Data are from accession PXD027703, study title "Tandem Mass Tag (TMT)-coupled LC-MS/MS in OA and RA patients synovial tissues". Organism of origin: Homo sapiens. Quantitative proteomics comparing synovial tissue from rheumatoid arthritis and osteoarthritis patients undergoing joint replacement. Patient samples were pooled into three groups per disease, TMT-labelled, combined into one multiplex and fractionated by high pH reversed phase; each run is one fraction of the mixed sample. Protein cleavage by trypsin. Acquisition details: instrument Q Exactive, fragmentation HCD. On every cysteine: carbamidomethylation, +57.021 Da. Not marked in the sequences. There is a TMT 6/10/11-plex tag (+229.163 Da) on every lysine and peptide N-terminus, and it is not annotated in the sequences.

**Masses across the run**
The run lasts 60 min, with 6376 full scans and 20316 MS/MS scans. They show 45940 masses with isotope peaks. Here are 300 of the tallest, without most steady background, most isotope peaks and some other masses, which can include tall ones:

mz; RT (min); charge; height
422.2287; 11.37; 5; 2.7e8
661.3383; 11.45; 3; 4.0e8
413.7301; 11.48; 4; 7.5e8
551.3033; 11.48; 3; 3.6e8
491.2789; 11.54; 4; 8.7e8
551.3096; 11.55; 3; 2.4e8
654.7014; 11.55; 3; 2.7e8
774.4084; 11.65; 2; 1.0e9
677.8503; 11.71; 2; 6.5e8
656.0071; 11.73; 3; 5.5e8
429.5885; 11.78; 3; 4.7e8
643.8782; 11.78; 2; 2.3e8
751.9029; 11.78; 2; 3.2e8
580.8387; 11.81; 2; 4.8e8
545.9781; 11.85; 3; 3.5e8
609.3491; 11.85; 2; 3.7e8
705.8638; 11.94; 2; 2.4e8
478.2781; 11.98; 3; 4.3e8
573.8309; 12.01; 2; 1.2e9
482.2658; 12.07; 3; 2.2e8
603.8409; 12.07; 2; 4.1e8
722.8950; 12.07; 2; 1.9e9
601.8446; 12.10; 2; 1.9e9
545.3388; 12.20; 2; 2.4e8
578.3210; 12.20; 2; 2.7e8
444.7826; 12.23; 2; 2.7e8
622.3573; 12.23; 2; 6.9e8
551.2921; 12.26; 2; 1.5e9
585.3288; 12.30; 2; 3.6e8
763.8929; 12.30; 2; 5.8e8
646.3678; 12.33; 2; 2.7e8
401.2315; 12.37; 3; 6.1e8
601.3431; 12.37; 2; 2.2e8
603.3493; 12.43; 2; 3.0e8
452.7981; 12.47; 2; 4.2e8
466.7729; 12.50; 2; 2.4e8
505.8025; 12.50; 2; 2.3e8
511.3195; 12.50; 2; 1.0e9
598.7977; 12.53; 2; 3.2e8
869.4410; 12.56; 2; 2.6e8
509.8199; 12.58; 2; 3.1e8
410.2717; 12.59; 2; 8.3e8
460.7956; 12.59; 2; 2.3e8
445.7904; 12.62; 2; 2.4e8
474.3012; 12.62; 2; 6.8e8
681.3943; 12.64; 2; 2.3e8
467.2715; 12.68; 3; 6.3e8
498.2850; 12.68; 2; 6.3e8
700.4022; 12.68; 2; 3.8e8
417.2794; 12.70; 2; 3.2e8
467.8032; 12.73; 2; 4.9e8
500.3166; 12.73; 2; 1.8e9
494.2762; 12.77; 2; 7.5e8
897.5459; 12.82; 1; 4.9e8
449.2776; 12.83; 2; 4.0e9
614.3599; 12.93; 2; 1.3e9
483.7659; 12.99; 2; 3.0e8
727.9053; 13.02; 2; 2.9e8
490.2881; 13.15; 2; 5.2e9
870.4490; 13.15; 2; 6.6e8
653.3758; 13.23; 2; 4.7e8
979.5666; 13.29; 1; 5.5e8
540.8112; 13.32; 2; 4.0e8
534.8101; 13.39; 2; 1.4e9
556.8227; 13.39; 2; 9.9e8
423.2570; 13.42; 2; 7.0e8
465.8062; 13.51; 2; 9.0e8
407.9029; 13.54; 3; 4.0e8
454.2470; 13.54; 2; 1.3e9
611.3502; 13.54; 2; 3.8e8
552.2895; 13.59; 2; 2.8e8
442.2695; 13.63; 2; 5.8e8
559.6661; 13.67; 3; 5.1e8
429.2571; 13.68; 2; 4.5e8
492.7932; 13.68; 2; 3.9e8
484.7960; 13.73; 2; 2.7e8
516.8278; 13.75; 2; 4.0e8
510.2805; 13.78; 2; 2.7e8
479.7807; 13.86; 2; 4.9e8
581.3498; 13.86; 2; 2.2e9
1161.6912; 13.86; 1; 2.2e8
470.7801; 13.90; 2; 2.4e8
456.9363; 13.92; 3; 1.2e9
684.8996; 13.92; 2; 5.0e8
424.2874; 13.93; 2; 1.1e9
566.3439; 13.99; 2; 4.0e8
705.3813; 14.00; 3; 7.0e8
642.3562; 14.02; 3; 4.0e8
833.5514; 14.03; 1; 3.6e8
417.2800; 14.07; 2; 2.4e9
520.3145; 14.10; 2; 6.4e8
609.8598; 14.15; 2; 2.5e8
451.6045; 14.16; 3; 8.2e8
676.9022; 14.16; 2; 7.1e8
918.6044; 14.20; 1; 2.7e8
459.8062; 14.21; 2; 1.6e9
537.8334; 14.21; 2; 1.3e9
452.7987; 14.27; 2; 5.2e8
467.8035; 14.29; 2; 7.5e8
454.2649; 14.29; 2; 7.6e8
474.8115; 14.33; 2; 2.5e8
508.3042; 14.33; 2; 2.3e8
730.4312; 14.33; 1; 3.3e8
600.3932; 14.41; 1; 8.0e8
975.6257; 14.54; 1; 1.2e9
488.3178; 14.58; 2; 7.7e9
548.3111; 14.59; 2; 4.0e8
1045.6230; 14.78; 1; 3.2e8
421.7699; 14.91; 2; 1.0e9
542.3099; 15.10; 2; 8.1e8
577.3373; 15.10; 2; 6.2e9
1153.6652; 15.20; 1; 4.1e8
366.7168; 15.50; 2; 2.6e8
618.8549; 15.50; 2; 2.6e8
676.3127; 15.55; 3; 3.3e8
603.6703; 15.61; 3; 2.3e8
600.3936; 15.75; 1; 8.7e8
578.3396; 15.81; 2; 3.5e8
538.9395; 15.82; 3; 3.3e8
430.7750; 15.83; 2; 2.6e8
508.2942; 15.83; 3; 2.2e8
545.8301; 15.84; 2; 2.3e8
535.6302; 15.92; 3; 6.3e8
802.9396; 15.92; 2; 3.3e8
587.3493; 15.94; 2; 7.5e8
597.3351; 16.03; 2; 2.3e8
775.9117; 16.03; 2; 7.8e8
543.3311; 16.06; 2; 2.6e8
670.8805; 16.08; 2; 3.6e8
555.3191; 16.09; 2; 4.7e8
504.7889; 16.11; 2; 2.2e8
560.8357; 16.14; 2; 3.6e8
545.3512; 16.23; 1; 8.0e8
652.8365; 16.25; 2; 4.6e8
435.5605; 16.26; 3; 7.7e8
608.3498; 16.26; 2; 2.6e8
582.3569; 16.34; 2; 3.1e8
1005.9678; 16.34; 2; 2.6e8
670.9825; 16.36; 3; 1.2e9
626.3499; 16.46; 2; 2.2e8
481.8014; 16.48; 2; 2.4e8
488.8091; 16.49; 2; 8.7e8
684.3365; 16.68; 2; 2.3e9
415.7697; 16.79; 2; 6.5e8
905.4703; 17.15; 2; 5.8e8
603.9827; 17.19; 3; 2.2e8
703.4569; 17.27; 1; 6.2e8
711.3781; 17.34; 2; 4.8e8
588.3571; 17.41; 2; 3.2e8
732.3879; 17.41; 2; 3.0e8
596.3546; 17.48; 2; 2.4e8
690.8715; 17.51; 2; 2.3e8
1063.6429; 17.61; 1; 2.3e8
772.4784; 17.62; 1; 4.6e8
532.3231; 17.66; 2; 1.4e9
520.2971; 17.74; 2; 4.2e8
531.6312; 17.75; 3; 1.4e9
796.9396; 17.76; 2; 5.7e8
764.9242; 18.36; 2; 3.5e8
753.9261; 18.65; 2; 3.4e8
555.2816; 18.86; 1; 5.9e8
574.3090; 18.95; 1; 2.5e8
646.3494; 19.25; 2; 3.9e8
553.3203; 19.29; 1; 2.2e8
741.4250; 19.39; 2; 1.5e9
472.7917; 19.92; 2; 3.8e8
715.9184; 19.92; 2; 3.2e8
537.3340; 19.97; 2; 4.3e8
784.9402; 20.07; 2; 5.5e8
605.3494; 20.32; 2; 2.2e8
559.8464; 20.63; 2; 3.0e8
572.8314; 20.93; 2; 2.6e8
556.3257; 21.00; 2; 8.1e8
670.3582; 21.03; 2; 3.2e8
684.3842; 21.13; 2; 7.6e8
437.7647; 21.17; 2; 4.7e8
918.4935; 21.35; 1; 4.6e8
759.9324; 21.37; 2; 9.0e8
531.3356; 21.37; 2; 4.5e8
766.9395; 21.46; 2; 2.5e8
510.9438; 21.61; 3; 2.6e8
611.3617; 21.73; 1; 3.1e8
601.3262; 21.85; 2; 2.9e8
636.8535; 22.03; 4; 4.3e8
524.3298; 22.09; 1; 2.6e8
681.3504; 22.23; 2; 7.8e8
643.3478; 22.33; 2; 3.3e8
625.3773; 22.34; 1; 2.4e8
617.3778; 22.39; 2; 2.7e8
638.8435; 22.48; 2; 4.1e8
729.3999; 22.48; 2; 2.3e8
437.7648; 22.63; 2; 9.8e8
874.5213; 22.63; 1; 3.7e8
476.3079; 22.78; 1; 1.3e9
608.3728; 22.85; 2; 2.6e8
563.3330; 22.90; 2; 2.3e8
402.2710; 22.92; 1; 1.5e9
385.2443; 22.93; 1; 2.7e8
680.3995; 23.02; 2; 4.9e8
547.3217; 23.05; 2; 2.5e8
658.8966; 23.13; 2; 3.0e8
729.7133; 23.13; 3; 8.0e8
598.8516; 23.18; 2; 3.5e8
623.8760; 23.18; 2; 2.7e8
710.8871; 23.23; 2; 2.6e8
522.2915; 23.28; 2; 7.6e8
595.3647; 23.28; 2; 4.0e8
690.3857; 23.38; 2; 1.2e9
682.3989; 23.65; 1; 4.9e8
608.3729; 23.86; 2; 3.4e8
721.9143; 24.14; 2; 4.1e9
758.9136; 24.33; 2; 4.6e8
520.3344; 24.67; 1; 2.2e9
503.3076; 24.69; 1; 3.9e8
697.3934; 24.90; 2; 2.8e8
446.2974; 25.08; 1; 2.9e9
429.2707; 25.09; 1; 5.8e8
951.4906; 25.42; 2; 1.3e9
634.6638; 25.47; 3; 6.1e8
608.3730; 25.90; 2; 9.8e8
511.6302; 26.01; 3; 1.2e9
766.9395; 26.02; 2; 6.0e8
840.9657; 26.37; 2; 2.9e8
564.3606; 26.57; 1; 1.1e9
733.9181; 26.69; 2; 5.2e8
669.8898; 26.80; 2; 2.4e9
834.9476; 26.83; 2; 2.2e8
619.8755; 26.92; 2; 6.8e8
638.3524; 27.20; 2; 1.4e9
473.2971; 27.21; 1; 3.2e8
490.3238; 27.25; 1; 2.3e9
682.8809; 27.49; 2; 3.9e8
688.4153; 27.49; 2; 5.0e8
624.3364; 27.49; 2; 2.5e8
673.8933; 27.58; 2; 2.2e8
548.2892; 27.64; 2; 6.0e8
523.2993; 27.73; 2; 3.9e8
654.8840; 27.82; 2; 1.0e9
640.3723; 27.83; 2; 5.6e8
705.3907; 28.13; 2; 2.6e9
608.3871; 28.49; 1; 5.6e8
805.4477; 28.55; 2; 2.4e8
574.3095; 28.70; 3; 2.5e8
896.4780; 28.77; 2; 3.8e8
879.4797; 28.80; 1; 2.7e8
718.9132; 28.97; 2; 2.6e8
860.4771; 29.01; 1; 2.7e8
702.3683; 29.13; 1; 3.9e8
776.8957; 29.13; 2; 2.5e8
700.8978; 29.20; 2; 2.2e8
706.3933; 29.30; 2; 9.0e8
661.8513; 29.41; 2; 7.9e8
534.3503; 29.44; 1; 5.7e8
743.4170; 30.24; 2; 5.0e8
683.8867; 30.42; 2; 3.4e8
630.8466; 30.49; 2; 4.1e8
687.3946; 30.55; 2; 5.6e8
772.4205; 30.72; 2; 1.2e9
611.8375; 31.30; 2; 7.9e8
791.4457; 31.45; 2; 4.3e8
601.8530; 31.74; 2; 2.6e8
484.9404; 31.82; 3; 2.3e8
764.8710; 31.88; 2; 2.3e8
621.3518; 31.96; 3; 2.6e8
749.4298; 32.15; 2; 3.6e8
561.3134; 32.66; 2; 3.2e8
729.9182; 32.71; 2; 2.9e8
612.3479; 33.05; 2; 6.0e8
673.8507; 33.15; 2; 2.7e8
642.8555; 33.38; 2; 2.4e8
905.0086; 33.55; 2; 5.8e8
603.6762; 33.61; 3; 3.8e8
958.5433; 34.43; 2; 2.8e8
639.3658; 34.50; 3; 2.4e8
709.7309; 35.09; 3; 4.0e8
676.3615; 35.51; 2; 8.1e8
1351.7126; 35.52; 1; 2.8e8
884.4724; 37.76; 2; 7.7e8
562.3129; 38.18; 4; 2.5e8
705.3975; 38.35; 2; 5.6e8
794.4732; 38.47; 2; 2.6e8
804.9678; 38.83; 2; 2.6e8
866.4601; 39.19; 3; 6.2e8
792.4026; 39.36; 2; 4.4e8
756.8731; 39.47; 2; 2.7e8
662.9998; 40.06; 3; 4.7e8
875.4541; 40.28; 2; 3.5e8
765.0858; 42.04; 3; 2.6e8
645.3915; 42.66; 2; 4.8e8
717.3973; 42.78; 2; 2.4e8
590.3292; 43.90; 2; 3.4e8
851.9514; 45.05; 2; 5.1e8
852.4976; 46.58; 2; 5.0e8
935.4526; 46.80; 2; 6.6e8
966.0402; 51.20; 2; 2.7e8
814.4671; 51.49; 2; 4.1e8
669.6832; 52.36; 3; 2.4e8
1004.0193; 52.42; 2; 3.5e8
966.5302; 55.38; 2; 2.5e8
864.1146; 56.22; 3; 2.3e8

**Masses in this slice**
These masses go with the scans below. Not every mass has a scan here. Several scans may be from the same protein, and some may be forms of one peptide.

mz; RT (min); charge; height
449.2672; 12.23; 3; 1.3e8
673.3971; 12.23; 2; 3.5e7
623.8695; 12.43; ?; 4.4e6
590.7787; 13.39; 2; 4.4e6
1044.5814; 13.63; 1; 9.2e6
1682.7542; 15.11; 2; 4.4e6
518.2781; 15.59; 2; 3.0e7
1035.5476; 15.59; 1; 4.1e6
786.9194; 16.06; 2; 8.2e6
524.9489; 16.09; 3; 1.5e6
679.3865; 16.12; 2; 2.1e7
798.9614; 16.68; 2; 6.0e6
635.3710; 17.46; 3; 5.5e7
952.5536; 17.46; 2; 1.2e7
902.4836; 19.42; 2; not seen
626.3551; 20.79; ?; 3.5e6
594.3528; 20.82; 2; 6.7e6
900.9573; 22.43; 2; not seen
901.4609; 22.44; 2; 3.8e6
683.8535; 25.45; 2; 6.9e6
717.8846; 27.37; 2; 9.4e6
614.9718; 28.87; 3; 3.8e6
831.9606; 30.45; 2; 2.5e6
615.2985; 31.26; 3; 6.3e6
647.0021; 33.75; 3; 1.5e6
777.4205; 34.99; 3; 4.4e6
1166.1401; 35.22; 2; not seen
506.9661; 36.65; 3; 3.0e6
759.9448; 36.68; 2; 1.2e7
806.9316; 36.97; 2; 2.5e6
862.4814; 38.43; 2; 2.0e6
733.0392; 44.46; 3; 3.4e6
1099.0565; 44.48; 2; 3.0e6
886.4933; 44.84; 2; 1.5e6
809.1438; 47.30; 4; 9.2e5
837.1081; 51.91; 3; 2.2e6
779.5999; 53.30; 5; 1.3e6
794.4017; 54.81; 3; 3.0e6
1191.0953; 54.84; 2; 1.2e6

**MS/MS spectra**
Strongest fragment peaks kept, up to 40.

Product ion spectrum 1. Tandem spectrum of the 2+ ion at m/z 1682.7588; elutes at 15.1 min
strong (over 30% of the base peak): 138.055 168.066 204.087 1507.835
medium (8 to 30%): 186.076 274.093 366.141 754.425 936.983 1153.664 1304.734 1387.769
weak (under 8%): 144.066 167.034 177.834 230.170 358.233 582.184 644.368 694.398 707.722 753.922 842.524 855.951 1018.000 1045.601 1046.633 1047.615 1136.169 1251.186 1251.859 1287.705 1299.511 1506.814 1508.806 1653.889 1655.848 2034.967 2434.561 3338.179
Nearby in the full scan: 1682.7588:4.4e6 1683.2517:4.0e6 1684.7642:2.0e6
Possible identities: unknown

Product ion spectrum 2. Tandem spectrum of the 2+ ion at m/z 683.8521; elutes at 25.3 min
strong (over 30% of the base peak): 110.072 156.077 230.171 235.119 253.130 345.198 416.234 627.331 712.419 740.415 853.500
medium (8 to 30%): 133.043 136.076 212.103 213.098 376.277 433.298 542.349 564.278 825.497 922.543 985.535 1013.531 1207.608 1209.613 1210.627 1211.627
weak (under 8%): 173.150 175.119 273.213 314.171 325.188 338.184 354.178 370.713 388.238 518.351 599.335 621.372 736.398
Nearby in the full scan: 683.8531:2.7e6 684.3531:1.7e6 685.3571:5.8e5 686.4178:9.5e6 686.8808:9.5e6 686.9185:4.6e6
Possible identities:
* DAPNLICTPH - 99%
From: C-terminal-binding protein 1 (CTBP1, Q13363) (or a close relative)
Peak annotations:
y1: 156.08
b4: 627.33
b5: 740.42
y2: 253.13
y2-H2O: 235.12
cleaved tag: 230.17
imm(H): 110.07
b6: 853.50
b2: 416.23
b1: 345.20
a5: 712.42
b7: 1013.53
imm(C(cam)): 133.04
b9: 1211.63
internal PN: 212.10
a7: 985.54
a2: 388.24
internal PNL: 325.19
a4: 599.34
y3: 354.18

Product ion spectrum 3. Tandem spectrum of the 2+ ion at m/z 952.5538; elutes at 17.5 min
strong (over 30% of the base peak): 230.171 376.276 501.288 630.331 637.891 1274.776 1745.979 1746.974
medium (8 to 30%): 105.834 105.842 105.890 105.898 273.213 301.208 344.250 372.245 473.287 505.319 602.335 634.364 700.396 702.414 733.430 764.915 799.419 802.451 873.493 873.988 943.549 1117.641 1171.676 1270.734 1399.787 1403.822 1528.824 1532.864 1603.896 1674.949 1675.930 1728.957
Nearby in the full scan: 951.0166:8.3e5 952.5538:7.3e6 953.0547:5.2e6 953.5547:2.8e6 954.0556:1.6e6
Possible identities:
* AAEEPSKVEEK - 99%
From: Myristoylated alanine-rich C-kinase substrate (MARCKS, P29966)
Peak annotations:
cleaved tag: 230.17
y7: 1274.78
b4: 630.33
y7^2: 637.89
b3: 501.29
y1: 376.28
b1: 301.21
y2: 505.32
b2: 372.25
prec-H2O^2: 943.55
a4: 602.34
y3: 634.36
y8: 1403.82
y4: 733.43
a1: 273.21
b7: 1171.68
y10^2: 802.45
b10: 1528.82
b9: 1399.79
y10: 1603.90
y8^2: 702.41
b10^2: 764.92
b8: 1270.73
y9: 1532.86
b9^2: 700.40
a2: 344.25

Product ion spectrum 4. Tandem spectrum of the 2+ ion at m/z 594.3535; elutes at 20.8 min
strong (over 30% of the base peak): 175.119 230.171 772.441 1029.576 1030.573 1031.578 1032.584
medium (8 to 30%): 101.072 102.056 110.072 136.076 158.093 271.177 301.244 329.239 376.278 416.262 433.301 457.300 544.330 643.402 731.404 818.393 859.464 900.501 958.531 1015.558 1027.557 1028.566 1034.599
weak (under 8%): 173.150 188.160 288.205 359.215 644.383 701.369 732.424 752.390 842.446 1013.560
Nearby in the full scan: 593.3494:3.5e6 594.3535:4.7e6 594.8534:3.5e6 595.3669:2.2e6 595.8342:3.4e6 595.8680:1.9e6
Possible identities:
* VQSVEQIR - 99%
From: C-terminal-binding protein 1 (CTBP1, Q13363) (or a close relative)
Peak annotations:
cleaved tag: 230.17
y1: 175.12
b5: 772.44
b6: 900.50
y7: 859.46
b4: 643.40
b1: 329.24
a1: 301.24
b3: 544.33
b2: 457.30
y3: 416.26
y1-NH3: 158.09
y6: 731.40
imm(Q): 101.07
imm(E): 102.06
y2-NH3: 271.18
y2: 288.21
y7-NH3: 842.45

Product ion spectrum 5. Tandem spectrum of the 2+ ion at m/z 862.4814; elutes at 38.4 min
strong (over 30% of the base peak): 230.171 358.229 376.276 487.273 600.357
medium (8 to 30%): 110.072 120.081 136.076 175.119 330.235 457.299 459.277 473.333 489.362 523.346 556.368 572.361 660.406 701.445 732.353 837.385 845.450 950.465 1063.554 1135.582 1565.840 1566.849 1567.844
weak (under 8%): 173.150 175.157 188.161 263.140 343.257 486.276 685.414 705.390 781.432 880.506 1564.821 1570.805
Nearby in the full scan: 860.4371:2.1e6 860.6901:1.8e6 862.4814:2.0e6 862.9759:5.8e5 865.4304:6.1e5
Possible identities:
* GYEEEIIHFK as its M+1 isotope - 99%
From: DNA repair protein RAD50 (RAD50, Q92878)
Peak annotations:
cleaved tag: 230.17
y1: 376.28
imm(H): 110.07
y2: 523.35
b5: 837.39
imm(Y): 136.08
b6: 950.47
b7: 1063.55
imm(F): 120.08
y3: 660.41

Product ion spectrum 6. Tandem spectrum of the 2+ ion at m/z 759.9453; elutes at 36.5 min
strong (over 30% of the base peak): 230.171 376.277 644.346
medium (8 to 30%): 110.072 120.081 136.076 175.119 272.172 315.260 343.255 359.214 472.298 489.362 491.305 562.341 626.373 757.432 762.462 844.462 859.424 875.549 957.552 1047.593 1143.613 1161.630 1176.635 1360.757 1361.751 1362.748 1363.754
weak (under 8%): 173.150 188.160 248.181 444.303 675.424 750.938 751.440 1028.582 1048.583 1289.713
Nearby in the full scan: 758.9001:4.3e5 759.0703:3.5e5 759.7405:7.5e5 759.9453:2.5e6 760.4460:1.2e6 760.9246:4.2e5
Possible identities:
* LEGDLSLADK - 99%
From: Protein AHNAK2 (AHNAK2, Q8IVF2)
Peak annotations:
cleaved tag: 230.17
y1: 376.28
b4: 644.35
b9: 1143.61
b1: 343.26
b2: 472.30
y6: 875.55
b6: 844.46
a1: 315.26
y3: 562.34
y5: 762.46
y8: 1047.59
y2: 491.31
y9: 1176.64
b5: 757.43
b7: 957.55
prec-NH3^2: 751.44
prec-H2O^2: 750.94
y4: 675.42
a2: 444.30
b8: 1028.58

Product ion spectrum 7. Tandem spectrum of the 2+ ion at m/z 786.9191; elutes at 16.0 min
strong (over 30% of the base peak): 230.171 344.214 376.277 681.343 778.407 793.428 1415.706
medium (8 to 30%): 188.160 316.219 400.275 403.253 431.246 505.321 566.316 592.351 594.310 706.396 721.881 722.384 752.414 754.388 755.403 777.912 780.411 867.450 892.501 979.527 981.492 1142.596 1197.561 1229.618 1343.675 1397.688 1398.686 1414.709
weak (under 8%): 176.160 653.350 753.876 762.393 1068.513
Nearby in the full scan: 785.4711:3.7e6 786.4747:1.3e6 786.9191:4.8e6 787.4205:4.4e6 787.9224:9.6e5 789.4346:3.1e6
Possible identities:
* NSYSVSNSEK - 99%
From: Cathepsin B (CTSB, P07858)
Peak annotations:
cleaved tag: 230.17
prec-NH3^2: 778.41
y1: 376.28
b4: 681.34
y5: 793.43
b1: 344.21
y7: 979.53
b2: 431.25
b3: 594.31
prec-H2O^2: 777.91
b5: 780.41
y3: 592.35
y9: 1229.62
a2: 403.25
y4: 706.40
y8: 1142.60
a3: 566.32
b9: 1197.56
b7: 981.49
b6: 867.45
y6: 892.50
a5: 752.41
a1: 316.22
y2: 505.32
a4: 653.35
b8: 1068.51
b5-H2O: 762.39

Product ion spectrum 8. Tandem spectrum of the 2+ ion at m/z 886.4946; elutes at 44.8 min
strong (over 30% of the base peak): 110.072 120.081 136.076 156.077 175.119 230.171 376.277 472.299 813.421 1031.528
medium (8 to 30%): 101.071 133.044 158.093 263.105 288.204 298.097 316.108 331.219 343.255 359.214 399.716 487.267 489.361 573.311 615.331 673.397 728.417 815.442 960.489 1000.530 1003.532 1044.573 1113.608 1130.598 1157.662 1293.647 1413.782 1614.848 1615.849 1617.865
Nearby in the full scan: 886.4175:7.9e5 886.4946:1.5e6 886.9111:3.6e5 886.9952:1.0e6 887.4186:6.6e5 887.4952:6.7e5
Possible identities:
* EQQLSANIIEELR - 99%
From: Sushi repeat-containing protein SRPX2 (SRPX2, O60687)
Peak annotations:
cleaved tag: 230.17
y1: 175.12
b1: 359.21
y2: 288.20
b7: 1000.53
b3: 615.33
a1: 331.22
y9: 1044.57
b4: 728.42
b8: 1113.61
y12: 1413.78
imm(Q): 101.07
b2: 487.27
y1-NH3: 158.09
b5: 815.44
y10: 1157.66

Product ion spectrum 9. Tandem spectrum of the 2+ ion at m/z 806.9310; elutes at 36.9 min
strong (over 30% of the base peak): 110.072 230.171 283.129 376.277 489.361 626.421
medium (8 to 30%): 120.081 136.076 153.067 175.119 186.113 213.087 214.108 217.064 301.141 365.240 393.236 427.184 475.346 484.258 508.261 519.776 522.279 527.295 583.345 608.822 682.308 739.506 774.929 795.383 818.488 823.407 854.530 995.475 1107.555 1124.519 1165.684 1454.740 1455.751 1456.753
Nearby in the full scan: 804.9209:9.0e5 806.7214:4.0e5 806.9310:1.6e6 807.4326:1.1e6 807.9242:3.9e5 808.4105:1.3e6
Possible identities:
* YECLAEEIK - 90%
From: DnaJ homolog subfamily C member 13 (DNAJC13, O75165)
Peak annotations:
cleaved tag: 230.17
y1: 376.28
y2: 489.36
imm(Y): 136.08
b7: 1124.52
b6: 995.48
b1: 393.24
y5: 818.49
b4: 795.38
b2: 522.28
b3: 682.31
a1: 365.24

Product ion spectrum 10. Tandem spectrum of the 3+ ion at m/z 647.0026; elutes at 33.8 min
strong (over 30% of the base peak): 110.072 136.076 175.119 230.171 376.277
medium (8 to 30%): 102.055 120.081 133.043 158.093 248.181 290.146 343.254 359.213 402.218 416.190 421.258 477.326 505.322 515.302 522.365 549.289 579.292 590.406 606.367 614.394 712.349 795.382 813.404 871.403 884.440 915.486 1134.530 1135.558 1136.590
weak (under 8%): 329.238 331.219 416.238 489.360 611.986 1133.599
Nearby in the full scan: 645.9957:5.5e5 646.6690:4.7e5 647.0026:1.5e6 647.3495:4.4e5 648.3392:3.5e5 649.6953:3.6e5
Possible identities:
* ADYHDLM[Oxidation]EITEK - 99%
From: Lysine--tRNA ligase (KARS1, Q15046)
Peak annotations:
imm(H): 110.07
cleaved tag: 230.17
y1: 376.28
imm(Y): 136.08
b5^2: 416.19
y3: 606.37
y2: 505.32
imm(E): 102.06
b3: 579.29
b2: 416.24

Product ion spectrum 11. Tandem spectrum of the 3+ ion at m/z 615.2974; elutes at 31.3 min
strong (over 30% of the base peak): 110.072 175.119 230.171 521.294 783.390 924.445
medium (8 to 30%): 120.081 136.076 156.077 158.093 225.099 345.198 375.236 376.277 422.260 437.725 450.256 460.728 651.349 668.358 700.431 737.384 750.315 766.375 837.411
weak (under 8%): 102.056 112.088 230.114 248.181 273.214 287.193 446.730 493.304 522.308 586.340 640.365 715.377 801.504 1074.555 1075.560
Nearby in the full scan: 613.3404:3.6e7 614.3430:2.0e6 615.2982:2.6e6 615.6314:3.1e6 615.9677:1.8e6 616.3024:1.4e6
Possible identities:
* GYAFN[Deamidated]HSADFETVR - 99%
From: Actin-related protein 2 (ACTR2, P61160)
Peak annotations:
imm(H): 110.07
b5: 783.39
y8: 924.45
y1: 175.12
b3: 521.29
cleaved tag: 230.17
imm(F): 120.08
y5: 651.35
b2: 450.26
y7: 837.41
b4: 668.36
internal HS: 225.10
b6^2: 460.73
y6: 766.38
imm(Y): 136.08
a2: 422.26
y1-NH3: 158.09
y3: 375.24
a3: 493.30
b1: 287.19
a4: 640.37
imm(E): 102.06
imm(R-NH3): 112.09

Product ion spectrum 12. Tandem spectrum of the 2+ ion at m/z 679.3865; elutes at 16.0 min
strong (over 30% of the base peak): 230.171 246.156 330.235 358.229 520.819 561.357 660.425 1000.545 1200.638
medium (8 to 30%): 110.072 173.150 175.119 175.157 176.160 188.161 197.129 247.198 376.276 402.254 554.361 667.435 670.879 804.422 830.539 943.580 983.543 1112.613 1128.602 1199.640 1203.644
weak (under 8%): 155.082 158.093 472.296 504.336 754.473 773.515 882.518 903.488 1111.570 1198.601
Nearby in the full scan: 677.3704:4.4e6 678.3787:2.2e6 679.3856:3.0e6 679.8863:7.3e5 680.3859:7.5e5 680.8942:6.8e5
Possible identities:
* QPVLSQTEAR - 99%
From: Proteasome subunit beta type-4 (PSMB4, P28070)
Peak annotations:
y9: 1000.55
cleaved tag: 230.17
b1: 358.23
a1: 330.24
y2: 246.16
y1: 175.12
b4: 667.44
prec-NH3^2: 670.88
y7: 804.42
b8: 1112.61
internal PV: 197.13
y1-NH3: 158.09
y8: 903.49
b5: 754.47
b6: 882.52

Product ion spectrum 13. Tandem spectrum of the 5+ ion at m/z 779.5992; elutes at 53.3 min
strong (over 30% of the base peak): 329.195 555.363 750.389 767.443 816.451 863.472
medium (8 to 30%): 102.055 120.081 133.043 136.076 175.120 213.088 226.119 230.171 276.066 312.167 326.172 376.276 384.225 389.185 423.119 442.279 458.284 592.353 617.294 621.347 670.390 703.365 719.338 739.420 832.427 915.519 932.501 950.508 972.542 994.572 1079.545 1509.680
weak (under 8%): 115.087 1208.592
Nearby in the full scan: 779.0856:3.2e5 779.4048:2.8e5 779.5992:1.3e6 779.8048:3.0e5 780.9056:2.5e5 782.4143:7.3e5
Possible identities: unknown

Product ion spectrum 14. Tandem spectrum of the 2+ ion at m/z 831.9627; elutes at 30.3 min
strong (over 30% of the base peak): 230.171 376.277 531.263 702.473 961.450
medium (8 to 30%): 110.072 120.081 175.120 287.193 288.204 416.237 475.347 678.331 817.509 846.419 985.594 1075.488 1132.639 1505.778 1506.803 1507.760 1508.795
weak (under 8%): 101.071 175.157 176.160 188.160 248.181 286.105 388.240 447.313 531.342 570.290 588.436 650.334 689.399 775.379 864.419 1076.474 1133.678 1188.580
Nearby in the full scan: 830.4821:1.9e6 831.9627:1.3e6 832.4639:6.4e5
Possible identities:
* GEDFPAN[Deamidated]NIVK - 99%
From: Translocon-associated protein subunit alpha (SSR1, P43307)
Peak annotations:
cleaved tag: 230.17
b3: 531.26
y1: 376.28
y4: 702.47
b7: 961.45
b4: 678.33
y2: 475.35
y7: 985.59
y5: 817.51
b2: 416.24
b6: 846.42
b1: 287.19
b8: 1075.49
imm(F): 120.08
a4: 650.33
a2: 388.24
b9: 1188.58
y3: 588.44
b5: 775.38

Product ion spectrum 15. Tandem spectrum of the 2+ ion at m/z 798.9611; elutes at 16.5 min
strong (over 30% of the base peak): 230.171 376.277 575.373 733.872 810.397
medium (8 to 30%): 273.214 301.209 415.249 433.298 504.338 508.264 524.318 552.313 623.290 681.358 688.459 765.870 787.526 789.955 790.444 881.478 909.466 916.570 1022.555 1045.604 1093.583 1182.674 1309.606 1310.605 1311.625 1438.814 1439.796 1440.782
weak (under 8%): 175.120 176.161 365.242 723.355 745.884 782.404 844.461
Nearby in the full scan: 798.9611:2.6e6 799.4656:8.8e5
Possible identities:
* ANHEEVLAAGK - 99%
From: Purine nucleoside phosphorylase (PNP, P00491)
Peak annotations:
cleaved tag: 230.17
y4: 575.37
b5: 810.40
y1: 376.28
y5: 688.46
b2: 415.25
y2: 433.30
b6: 909.47
prec-NH3^2: 790.44
y3: 504.34
b3: 552.31
b7: 1022.56
y6: 787.53
b4: 681.36
b1: 301.21
b8: 1093.58
y7: 916.57
prec-H2O^2: 789.96
a1: 273.21
y9: 1182.67
a3: 524.32
y8: 1045.60
a5: 782.40

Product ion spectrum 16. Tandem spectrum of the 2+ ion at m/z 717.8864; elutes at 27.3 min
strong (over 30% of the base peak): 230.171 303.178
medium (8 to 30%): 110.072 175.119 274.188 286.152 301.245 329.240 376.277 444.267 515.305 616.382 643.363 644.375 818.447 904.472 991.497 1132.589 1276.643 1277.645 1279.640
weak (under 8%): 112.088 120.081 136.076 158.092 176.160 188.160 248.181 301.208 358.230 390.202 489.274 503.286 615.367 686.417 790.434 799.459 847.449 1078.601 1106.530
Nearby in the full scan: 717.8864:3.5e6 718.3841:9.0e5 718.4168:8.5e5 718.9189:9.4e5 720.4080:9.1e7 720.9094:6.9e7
Possible identities:
* VDAQFGGIDQR - 90%
From: Tyrosine--tRNA ligase, cytoplasmic (YARS1, P54577)
Peak annotations:
y2: 303.18
cleaved tag: 230.17
b2: 444.27
b9: 1132.59
y1: 175.12
y9: 991.50
b4: 643.36
b7: 904.47
y2-NH3: 286.15
a1: 301.25
b1: 329.24
b3: 515.31
y10: 1106.53
b5: 790.43
a4: 615.37
imm(R-NH3): 112.09
imm(F): 120.08
y1-NH3: 158.09
b6: 847.45

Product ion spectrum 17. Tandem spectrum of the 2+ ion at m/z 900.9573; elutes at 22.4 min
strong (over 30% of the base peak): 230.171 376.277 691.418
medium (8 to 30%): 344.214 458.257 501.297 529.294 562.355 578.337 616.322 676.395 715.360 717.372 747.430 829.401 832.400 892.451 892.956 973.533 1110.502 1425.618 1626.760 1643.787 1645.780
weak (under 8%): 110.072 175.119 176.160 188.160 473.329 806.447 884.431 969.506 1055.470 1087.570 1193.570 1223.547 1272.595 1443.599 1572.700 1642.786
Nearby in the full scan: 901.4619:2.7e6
Possible identities:
* NNASTDYDLSDK - 99%
From: Large ribosomal subunit protein uL3 (RPL3, P39023)
Peak annotations:
cleaved tag: 230.17
y1: 376.28
y4: 691.42
b6: 832.40
b8: 1110.50
prec-NH3^2 iso1: 892.96
b1: 344.21
prec-NH3^2: 892.45
b2: 458.26
y3: 578.34
b11: 1425.62
b3: 529.29
a3: 501.30
b5: 717.37
b4: 616.32
y6: 969.51
y5: 806.45
Looks chimeric with: NQQDNPEANWK (2+, m/z 901.46): y2 562.36, y3 676.40, b4 715.36, b5 829.40, y6 973.53, y7 1087.57

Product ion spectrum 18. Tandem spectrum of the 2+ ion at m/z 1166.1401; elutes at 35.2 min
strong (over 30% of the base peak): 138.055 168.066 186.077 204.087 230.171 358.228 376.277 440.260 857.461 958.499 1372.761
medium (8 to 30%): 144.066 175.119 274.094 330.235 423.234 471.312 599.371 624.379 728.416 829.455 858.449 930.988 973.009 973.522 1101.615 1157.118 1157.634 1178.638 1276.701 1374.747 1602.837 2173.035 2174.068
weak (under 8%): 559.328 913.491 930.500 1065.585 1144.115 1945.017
Possible identities:
* QLQEETPPGGPLTEALPPAR as its M+1 isotope - 99%
From: NADH dehydrogenase [ubiquinone] 1 beta subcomplex subunit 9 (NDUFB9, Q9Y6M9)
Peak annotations:
cleaved tag: 230.17
y14: 1372.76
b6: 958.50
b1: 358.23
y4: 440.26
b5: 857.46
b2: 471.31
a1: 330.24
b4: 728.42
b3: 599.37
y1: 175.12
y4-NH3: 423.23
y12: 1178.64
y16: 1602.84
y6: 624.38
a5: 829.46
prec-NH3^2: 1157.12

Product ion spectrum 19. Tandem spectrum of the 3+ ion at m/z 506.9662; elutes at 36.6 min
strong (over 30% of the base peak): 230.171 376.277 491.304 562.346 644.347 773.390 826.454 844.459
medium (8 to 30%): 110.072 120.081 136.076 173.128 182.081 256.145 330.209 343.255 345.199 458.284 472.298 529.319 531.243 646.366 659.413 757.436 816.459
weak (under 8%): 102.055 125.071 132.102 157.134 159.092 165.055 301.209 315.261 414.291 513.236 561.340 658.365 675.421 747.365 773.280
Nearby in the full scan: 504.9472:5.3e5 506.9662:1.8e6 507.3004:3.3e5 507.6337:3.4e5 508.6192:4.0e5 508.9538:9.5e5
Same neutral mass as scan 6, at another charge and at about the same time. Shared peaks include that scan's b2, b4, b5, b6, y1, y2, y3 and y4.
Possible identities:
* LEGDLSLADK - 99%
From: Protein AHNAK2 (AHNAK2, Q8IVF2)
Peak annotations:
b4: 644.35
y1: 376.28
y3: 562.35
y2: 491.30
cleaved tag: 230.17
b6-H2O: 826.45
b6: 844.46
b3: 529.32
b5: 757.44
b1: 343.26
b2: 472.30
imm(E): 102.06
y4: 675.42
a1: 315.26

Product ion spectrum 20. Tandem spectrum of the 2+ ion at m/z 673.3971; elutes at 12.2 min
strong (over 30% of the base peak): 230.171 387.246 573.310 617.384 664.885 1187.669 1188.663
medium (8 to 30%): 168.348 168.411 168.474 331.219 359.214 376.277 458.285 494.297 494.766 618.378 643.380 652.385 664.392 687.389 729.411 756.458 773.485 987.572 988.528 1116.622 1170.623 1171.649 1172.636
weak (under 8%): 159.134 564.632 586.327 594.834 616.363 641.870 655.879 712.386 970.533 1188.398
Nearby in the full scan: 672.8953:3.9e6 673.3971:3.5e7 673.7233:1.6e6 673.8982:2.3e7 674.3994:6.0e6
Possible identities:
* EVDRPGSK - 99%
From: Large ribosomal subunit protein uL3 (RPL3, P39023)
Peak annotations:
prec-NH3^2: 664.89
cleaved tag: 230.17
y5^2: 387.25
y4: 617.38
b3: 573.31
prec-H2O^2: 664.39
y5: 773.49
y7^2: 494.30
b1: 359.21
b4: 729.41
y5-NH3: 756.46
y1: 376.28
b2: 458.29
a1: 331.22
b4-NH3: 712.39

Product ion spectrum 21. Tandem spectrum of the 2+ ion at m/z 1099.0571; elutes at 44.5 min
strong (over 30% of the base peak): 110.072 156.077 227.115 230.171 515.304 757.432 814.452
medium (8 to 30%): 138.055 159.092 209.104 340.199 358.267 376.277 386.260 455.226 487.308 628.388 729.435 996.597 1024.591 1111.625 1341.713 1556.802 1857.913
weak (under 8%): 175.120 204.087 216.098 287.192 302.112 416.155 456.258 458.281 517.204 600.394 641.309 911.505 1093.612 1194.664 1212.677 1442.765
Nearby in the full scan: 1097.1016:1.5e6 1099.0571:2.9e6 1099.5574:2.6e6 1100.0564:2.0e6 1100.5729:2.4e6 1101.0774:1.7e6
Possible identities:
* GVEIEGPLSTETNWDIAH - 99%
From: Proteasome subunit beta type-4 (PSMB4, P28070)
Peak annotations:
y1: 156.08
imm(H): 110.07
b5: 757.43
y2: 227.12
b3: 515.30
b6: 814.45
cleaved tag: 230.17
b8: 1024.59
b4: 628.39
b9: 1111.63
imm(W): 159.09
b11: 1341.71
a8: 996.60
b2: 386.26
y2-H2O: 209.10
b15: 1857.91
b13: 1556.80
y3: 340.20
a2: 358.27
y4: 455.23
a3: 487.31
a5: 729.44
b1: 287.19
a4: 600.39
internal TN: 216.10
b9-H2O: 1093.61
y5: 641.31
b10-H2O: 1194.66
internal NWD: 416.16
b10: 1212.68
b12: 1442.77
b7: 911.51
internal TNWD: 517.20
internal WD: 302.11

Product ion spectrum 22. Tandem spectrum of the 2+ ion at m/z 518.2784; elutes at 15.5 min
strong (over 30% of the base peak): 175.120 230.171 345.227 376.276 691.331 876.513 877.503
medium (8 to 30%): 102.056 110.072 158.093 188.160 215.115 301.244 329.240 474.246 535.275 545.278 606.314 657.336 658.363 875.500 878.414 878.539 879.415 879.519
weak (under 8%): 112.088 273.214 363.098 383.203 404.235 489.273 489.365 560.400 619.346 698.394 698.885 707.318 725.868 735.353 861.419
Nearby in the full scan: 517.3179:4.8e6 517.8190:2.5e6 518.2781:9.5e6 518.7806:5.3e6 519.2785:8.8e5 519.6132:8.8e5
Possible identities:
* VCSDIGR - 90%
From: Glutathione hydrolase 5 proenzyme (GGT5, P36269)
Peak annotations:
cleaved tag: 230.17
y3: 345.23
b4: 691.33
y1: 175.12
b1: 329.24
y1-NH3: 158.09
y2-NH3: 215.12
a1: 301.24
imm(R-NH3): 112.09
y6: 707.32
b2: 489.27
internal CSD: 363.10

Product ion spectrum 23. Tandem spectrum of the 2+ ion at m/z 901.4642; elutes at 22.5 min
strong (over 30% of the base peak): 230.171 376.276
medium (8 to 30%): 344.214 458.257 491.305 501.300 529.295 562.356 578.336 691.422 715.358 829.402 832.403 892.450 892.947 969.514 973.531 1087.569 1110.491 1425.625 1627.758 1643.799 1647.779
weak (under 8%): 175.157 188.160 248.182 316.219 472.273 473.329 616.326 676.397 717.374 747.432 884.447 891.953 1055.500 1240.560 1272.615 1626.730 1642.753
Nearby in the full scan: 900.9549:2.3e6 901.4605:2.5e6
Possible identities:
* NQQDNPEANWK - 98%
From: DnaJ homolog subfamily C member 13 (DNAJC13, O75165)
Peak annotations:
cleaved tag: 230.17
y1: 376.28
b1: 344.21
b4: 715.36
prec-NH3^2: 892.95
b5: 829.40
y6: 973.53
y7: 1087.57
y2: 562.36
y4: 747.43
b2: 472.27
y3: 676.40
a1: 316.22
b7: 1055.50
Looks chimeric with: NNASTDYDLSDK (2+, m/z 900.96): b2 458.26, y2 491.31, b3 529.30, y3 578.34, b4 616.33, y4 691.42, b5 717.37, b6 832.40, y6 969.51, b8 1110.49, y9 1272.62

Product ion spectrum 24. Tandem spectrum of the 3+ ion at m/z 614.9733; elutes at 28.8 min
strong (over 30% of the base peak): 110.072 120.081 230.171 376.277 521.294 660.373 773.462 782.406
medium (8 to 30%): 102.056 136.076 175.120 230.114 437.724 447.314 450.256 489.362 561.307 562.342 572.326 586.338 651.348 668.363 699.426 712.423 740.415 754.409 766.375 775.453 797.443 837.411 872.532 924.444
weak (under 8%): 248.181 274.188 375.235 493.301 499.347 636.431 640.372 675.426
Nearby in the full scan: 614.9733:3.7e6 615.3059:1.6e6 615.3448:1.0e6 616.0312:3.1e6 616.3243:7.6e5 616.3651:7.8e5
Against scan 11, this peptide measures about 0.97 Da lighter. Shared peaks include scan 11's b3, b4, y1, y3, y5, y6, y7 and y8. Shifted by that mass: that scan's b5 to 782.41.
Possible identities:
* GYAFNHSADFETVR - 99%
From: Actin-related protein 2 (ACTR2, P61160)
Peak annotations:
imm(H): 110.07
imm(F): 120.08
b5: 782.41
cleaved tag: 230.17
b3: 521.29
y8: 924.44
y5: 651.35
y1: 175.12
b4: 668.36
y7: 837.41
b2: 450.26
imm(Y): 136.08
y6: 766.38
imm(E): 102.06
a5: 754.41
y2: 274.19
y3: 375.24
a3: 493.30

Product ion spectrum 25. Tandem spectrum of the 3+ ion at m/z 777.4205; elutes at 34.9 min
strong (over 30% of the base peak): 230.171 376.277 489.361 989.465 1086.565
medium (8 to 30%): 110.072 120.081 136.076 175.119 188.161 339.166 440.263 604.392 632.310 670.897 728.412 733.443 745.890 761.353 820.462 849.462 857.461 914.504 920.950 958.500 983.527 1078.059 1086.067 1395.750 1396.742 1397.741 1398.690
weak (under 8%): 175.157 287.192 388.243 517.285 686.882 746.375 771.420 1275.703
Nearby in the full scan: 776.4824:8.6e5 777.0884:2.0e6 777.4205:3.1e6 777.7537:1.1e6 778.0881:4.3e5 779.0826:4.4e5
Possible identities:
* GTEDELDKYSEDLK as its M+1 isotope - 90%
From: Isoform 2 of Tropomyosin alpha-4 chain (TPM4, P67936-2)
Peak annotations:
cleaved tag: 230.17
y1: 376.28
y2: 489.36
b7: 989.47
y7^2: 670.90
b4: 632.31
b12^2: 920.95
imm(Y): 136.08
y5: 820.46
y6: 983.53
y3: 604.39
y8^2: 728.41
b5: 761.35
b3: 517.29
b2: 388.24
b1: 287.19

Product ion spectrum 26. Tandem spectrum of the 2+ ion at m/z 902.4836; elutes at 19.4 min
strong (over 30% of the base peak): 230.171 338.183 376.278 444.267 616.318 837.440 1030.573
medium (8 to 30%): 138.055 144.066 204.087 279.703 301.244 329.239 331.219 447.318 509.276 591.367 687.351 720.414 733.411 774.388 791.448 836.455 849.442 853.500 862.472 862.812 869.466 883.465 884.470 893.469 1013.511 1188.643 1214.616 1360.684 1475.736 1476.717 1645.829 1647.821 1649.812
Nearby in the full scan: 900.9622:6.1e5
Possible identities:
* VN[Deamidated]GDASPAAAESGAK - 99%
From: Myristoylated alanine-rich C-kinase substrate (MARCKS, P29966)
Peak annotations:
cleaved tag: 230.17
b2: 444.27
b4: 616.32
y1: 376.28
y9: 1030.57
y4: 591.37
y13: 1360.68
y6: 791.45
b6: 774.39
b1: 329.24
prec-H2O^2: 893.47
y11: 1188.64
y7: 862.47
y2: 447.32
a1: 301.24
y5: 720.41
b9: 1013.51
b5: 687.35
y14: 1475.74

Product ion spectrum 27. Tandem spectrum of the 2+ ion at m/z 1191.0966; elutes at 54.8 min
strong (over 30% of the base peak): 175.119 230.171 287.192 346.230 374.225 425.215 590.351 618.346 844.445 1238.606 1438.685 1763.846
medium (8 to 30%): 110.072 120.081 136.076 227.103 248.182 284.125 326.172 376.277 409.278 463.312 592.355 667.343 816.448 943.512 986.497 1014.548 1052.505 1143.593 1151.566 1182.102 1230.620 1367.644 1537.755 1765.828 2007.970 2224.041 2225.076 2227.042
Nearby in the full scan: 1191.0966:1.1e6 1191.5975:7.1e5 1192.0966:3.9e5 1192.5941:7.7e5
Possible identities:
* GSPFPEVAESVQQELESYR - 99%
From: Sec1 family domain-containing protein 1 (SCFD1, Q8WVM8)
Peak annotations:
b2: 374.23
b4: 618.35
cleaved tag: 230.17
a4: 590.35
y15: 1763.85
a2: 346.23
y1: 175.12
b6: 844.45
b1: 287.19
y10: 1238.61
y3: 425.22
y12: 1438.69
y17: 2007.97
y5: 667.34
b7: 943.51
y13: 1537.76
y11: 1367.64
b9: 1143.59
imm(F): 120.08
prec-H2O^2: 1182.10
y8: 1052.51
internal PEV: 326.17
b8: 1014.55
internal PE: 227.10
imm(Y): 136.08
a6: 816.45
b10: 1230.62
y9: 1151.57

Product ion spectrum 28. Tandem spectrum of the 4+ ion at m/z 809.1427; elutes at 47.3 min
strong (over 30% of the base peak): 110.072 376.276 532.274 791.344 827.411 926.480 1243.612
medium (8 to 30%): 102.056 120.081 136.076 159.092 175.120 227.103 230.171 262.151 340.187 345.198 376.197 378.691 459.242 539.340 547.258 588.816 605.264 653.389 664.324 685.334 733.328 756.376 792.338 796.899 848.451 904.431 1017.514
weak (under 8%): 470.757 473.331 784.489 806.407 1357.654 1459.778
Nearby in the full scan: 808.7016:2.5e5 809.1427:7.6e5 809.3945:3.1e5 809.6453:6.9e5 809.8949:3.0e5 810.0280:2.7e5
Possible identities:
* DNPEAAVHIFEGTHENPELIWNDNSR - 99%
From: DnaJ homolog subfamily C member 13 (DNAJC13, O75165)
Peak annotations:
imm(H): 110.07
b6: 827.41
b7: 926.48
y6: 791.34
b8^2: 532.27
y10: 1243.61
cleaved tag: 230.17
imm(W): 159.09
y7: 904.43
b5: 756.38
b2: 459.24
y8: 1017.51
y3: 376.20
imm(F): 120.08
b4: 685.33
b9^2: 588.82
y5: 605.26
y1: 175.12
internal PE: 227.10
b13-H2O^2: 796.90
b16^3: 664.32
internal PEL: 340.19
b1: 345.20
imm(E): 102.06
y2: 262.15
y11: 1357.65

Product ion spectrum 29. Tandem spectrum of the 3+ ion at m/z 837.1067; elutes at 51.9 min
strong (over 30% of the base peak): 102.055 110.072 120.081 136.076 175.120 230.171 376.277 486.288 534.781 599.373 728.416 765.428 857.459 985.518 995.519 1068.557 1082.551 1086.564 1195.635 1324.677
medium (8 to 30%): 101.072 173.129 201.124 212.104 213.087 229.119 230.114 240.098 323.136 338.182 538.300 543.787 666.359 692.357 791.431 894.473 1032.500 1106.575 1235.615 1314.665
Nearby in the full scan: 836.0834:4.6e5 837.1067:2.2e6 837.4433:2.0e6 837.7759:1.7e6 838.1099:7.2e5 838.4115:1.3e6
Possible identities:
* QQLEEQTVELSTEVQSLYR - 99%
From: DNA repair protein RAD50 (RAD50, Q92878)
Peak annotations:
b4: 728.42
y9: 1082.55
b5: 857.46
cleaved tag: 230.17
imm(Y): 136.08
b3: 599.37
y1: 175.12
y8: 995.52
y6: 765.43
b6: 985.52
b7-H2O: 1068.56
b2: 486.29
imm(E): 102.06
y11: 1324.68
b7: 1086.56
y10: 1195.64
y7: 894.47
y5: 666.36
internal TV: 201.12
internal QT-H2O: 212.10
y4: 538.30
imm(Q): 101.07
internal VE: 229.12
y2: 338.18
internal QT: 230.11
internal TV-CO: 173.13

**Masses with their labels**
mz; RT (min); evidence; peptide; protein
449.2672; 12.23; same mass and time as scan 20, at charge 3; EVDRPGSK; RPL3
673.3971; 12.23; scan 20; EVDRPGSK; RPL3
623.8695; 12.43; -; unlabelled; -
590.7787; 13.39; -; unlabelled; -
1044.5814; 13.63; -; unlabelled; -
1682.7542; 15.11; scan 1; unlabelled; -
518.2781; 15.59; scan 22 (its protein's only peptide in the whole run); VCSDIGR; GGT5 (rests on one peptide)
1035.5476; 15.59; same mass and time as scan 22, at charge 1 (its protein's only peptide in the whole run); VCSDIGR; GGT5 (rests on one peptide)
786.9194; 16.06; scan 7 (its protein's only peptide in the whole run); NSYSVSNSEK; CTSB (rests on one peptide)
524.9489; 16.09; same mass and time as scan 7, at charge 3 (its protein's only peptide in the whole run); NSYSVSNSEK; CTSB (rests on one peptide)
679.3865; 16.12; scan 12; QPVLSQTEAR; PSMB4
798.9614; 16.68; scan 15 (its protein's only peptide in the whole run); ANHEEVLAAGK; PNP (rests on one peptide)
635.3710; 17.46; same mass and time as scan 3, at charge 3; AAEEPSKVEEK; MARCKS
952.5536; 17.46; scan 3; AAEEPSKVEEK; MARCKS
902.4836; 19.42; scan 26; VN[Deamidated]GDASPAAAESGAK; MARCKS
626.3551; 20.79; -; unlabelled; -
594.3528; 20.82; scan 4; VQSVEQIR; CTBP1 (or a close relative)
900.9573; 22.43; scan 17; NNASTDYDLSDK; RPL3
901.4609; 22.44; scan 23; NQQDNPEANWK; DNAJC13
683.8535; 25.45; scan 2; DAPNLICTPH; CTBP1 (or a close relative)
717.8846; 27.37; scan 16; VDAQFGGIDQR; YARS1
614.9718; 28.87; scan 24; GYAFNHSADFETVR; ACTR2
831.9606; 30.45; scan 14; GEDFPAN[Deamidated]NIVK; SSR1
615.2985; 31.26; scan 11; GYAFN[Deamidated]HSADFETVR; ACTR2
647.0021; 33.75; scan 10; ADYHDLM[Oxidation]EITEK; KARS1
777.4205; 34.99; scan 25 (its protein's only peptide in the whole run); GTEDELDKYSEDLK as its M+1 isotope; TPM4 (rests on one peptide)
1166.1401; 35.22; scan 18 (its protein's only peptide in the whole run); QLQEETPPGGPLTEALPPAR as its M+1 isotope; NDUFB9 (rests on one peptide)
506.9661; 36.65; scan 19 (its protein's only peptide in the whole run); LEGDLSLADK; AHNAK2 (rests on one peptide)
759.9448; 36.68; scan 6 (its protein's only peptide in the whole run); LEGDLSLADK; AHNAK2 (rests on one peptide)
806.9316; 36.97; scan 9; YECLAEEIK; DNAJC13
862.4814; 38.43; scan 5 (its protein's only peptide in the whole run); GYEEEIIHFK as its M+1 isotope; RAD50 (rests on one peptide)
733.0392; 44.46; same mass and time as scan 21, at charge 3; GVEIEGPLSTETNWDIAH; PSMB4
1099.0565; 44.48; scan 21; GVEIEGPLSTETNWDIAH; PSMB4
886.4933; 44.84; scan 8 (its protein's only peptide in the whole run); EQQLSANIIEELR; SRPX2 (rests on one peptide)
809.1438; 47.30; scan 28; DNPEAAVHIFEGTHENPELIWNDNSR; DNAJC13
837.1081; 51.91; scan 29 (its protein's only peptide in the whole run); QQLEEQTVELSTEVQSLYR; RAD50 (rests on one peptide)
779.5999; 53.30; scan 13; unlabelled; -
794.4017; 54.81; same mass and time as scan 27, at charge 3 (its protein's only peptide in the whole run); GSPFPEVAESVQQELESYR; SCFD1 (rests on one peptide)
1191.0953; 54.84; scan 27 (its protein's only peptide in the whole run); GSPFPEVAESVQQELESYR; SCFD1 (rests on one peptide)

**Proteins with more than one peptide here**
- Scans 2 and 4: 2 peptides of C-terminal-binding protein 1 (CTBP1, Q13363). These scans cover residues 156-163 and 306-315 of its 440 residues. Each could also come from a close relative.
- Scans 3 and 26: 2 peptides of Myristoylated alanine-rich C-kinase substrate (MARCKS, P29966). These scans cover residues 41-55 and 257-267 of its 332 residues.
- Scans 5 and 29: 2 peptides of DNA repair protein RAD50 (RAD50, Q92878). These scans cover residues 885-903 and 1080-1089 of its 1312 residues.
- Scans 9, 23 and 28: 3 peptides of DnaJ homolog subfamily C member 13 (DNAJC13, O75165). These scans cover residues 818-826, 1910-1935 and 1952-1962 of its 2243 residues.
- Scans 12 and 21: 2 peptides of Proteasome subunit beta type-4 (PSMB4, P28070). These scans cover residues 202-211 and 241-258 of its 264 residues.
- Scans 17 and 20: 2 peptides of Large ribosomal subunit protein uL3 (RPL3, P39023). These scans cover residues 59-66 and 301-312 of its 403 residues.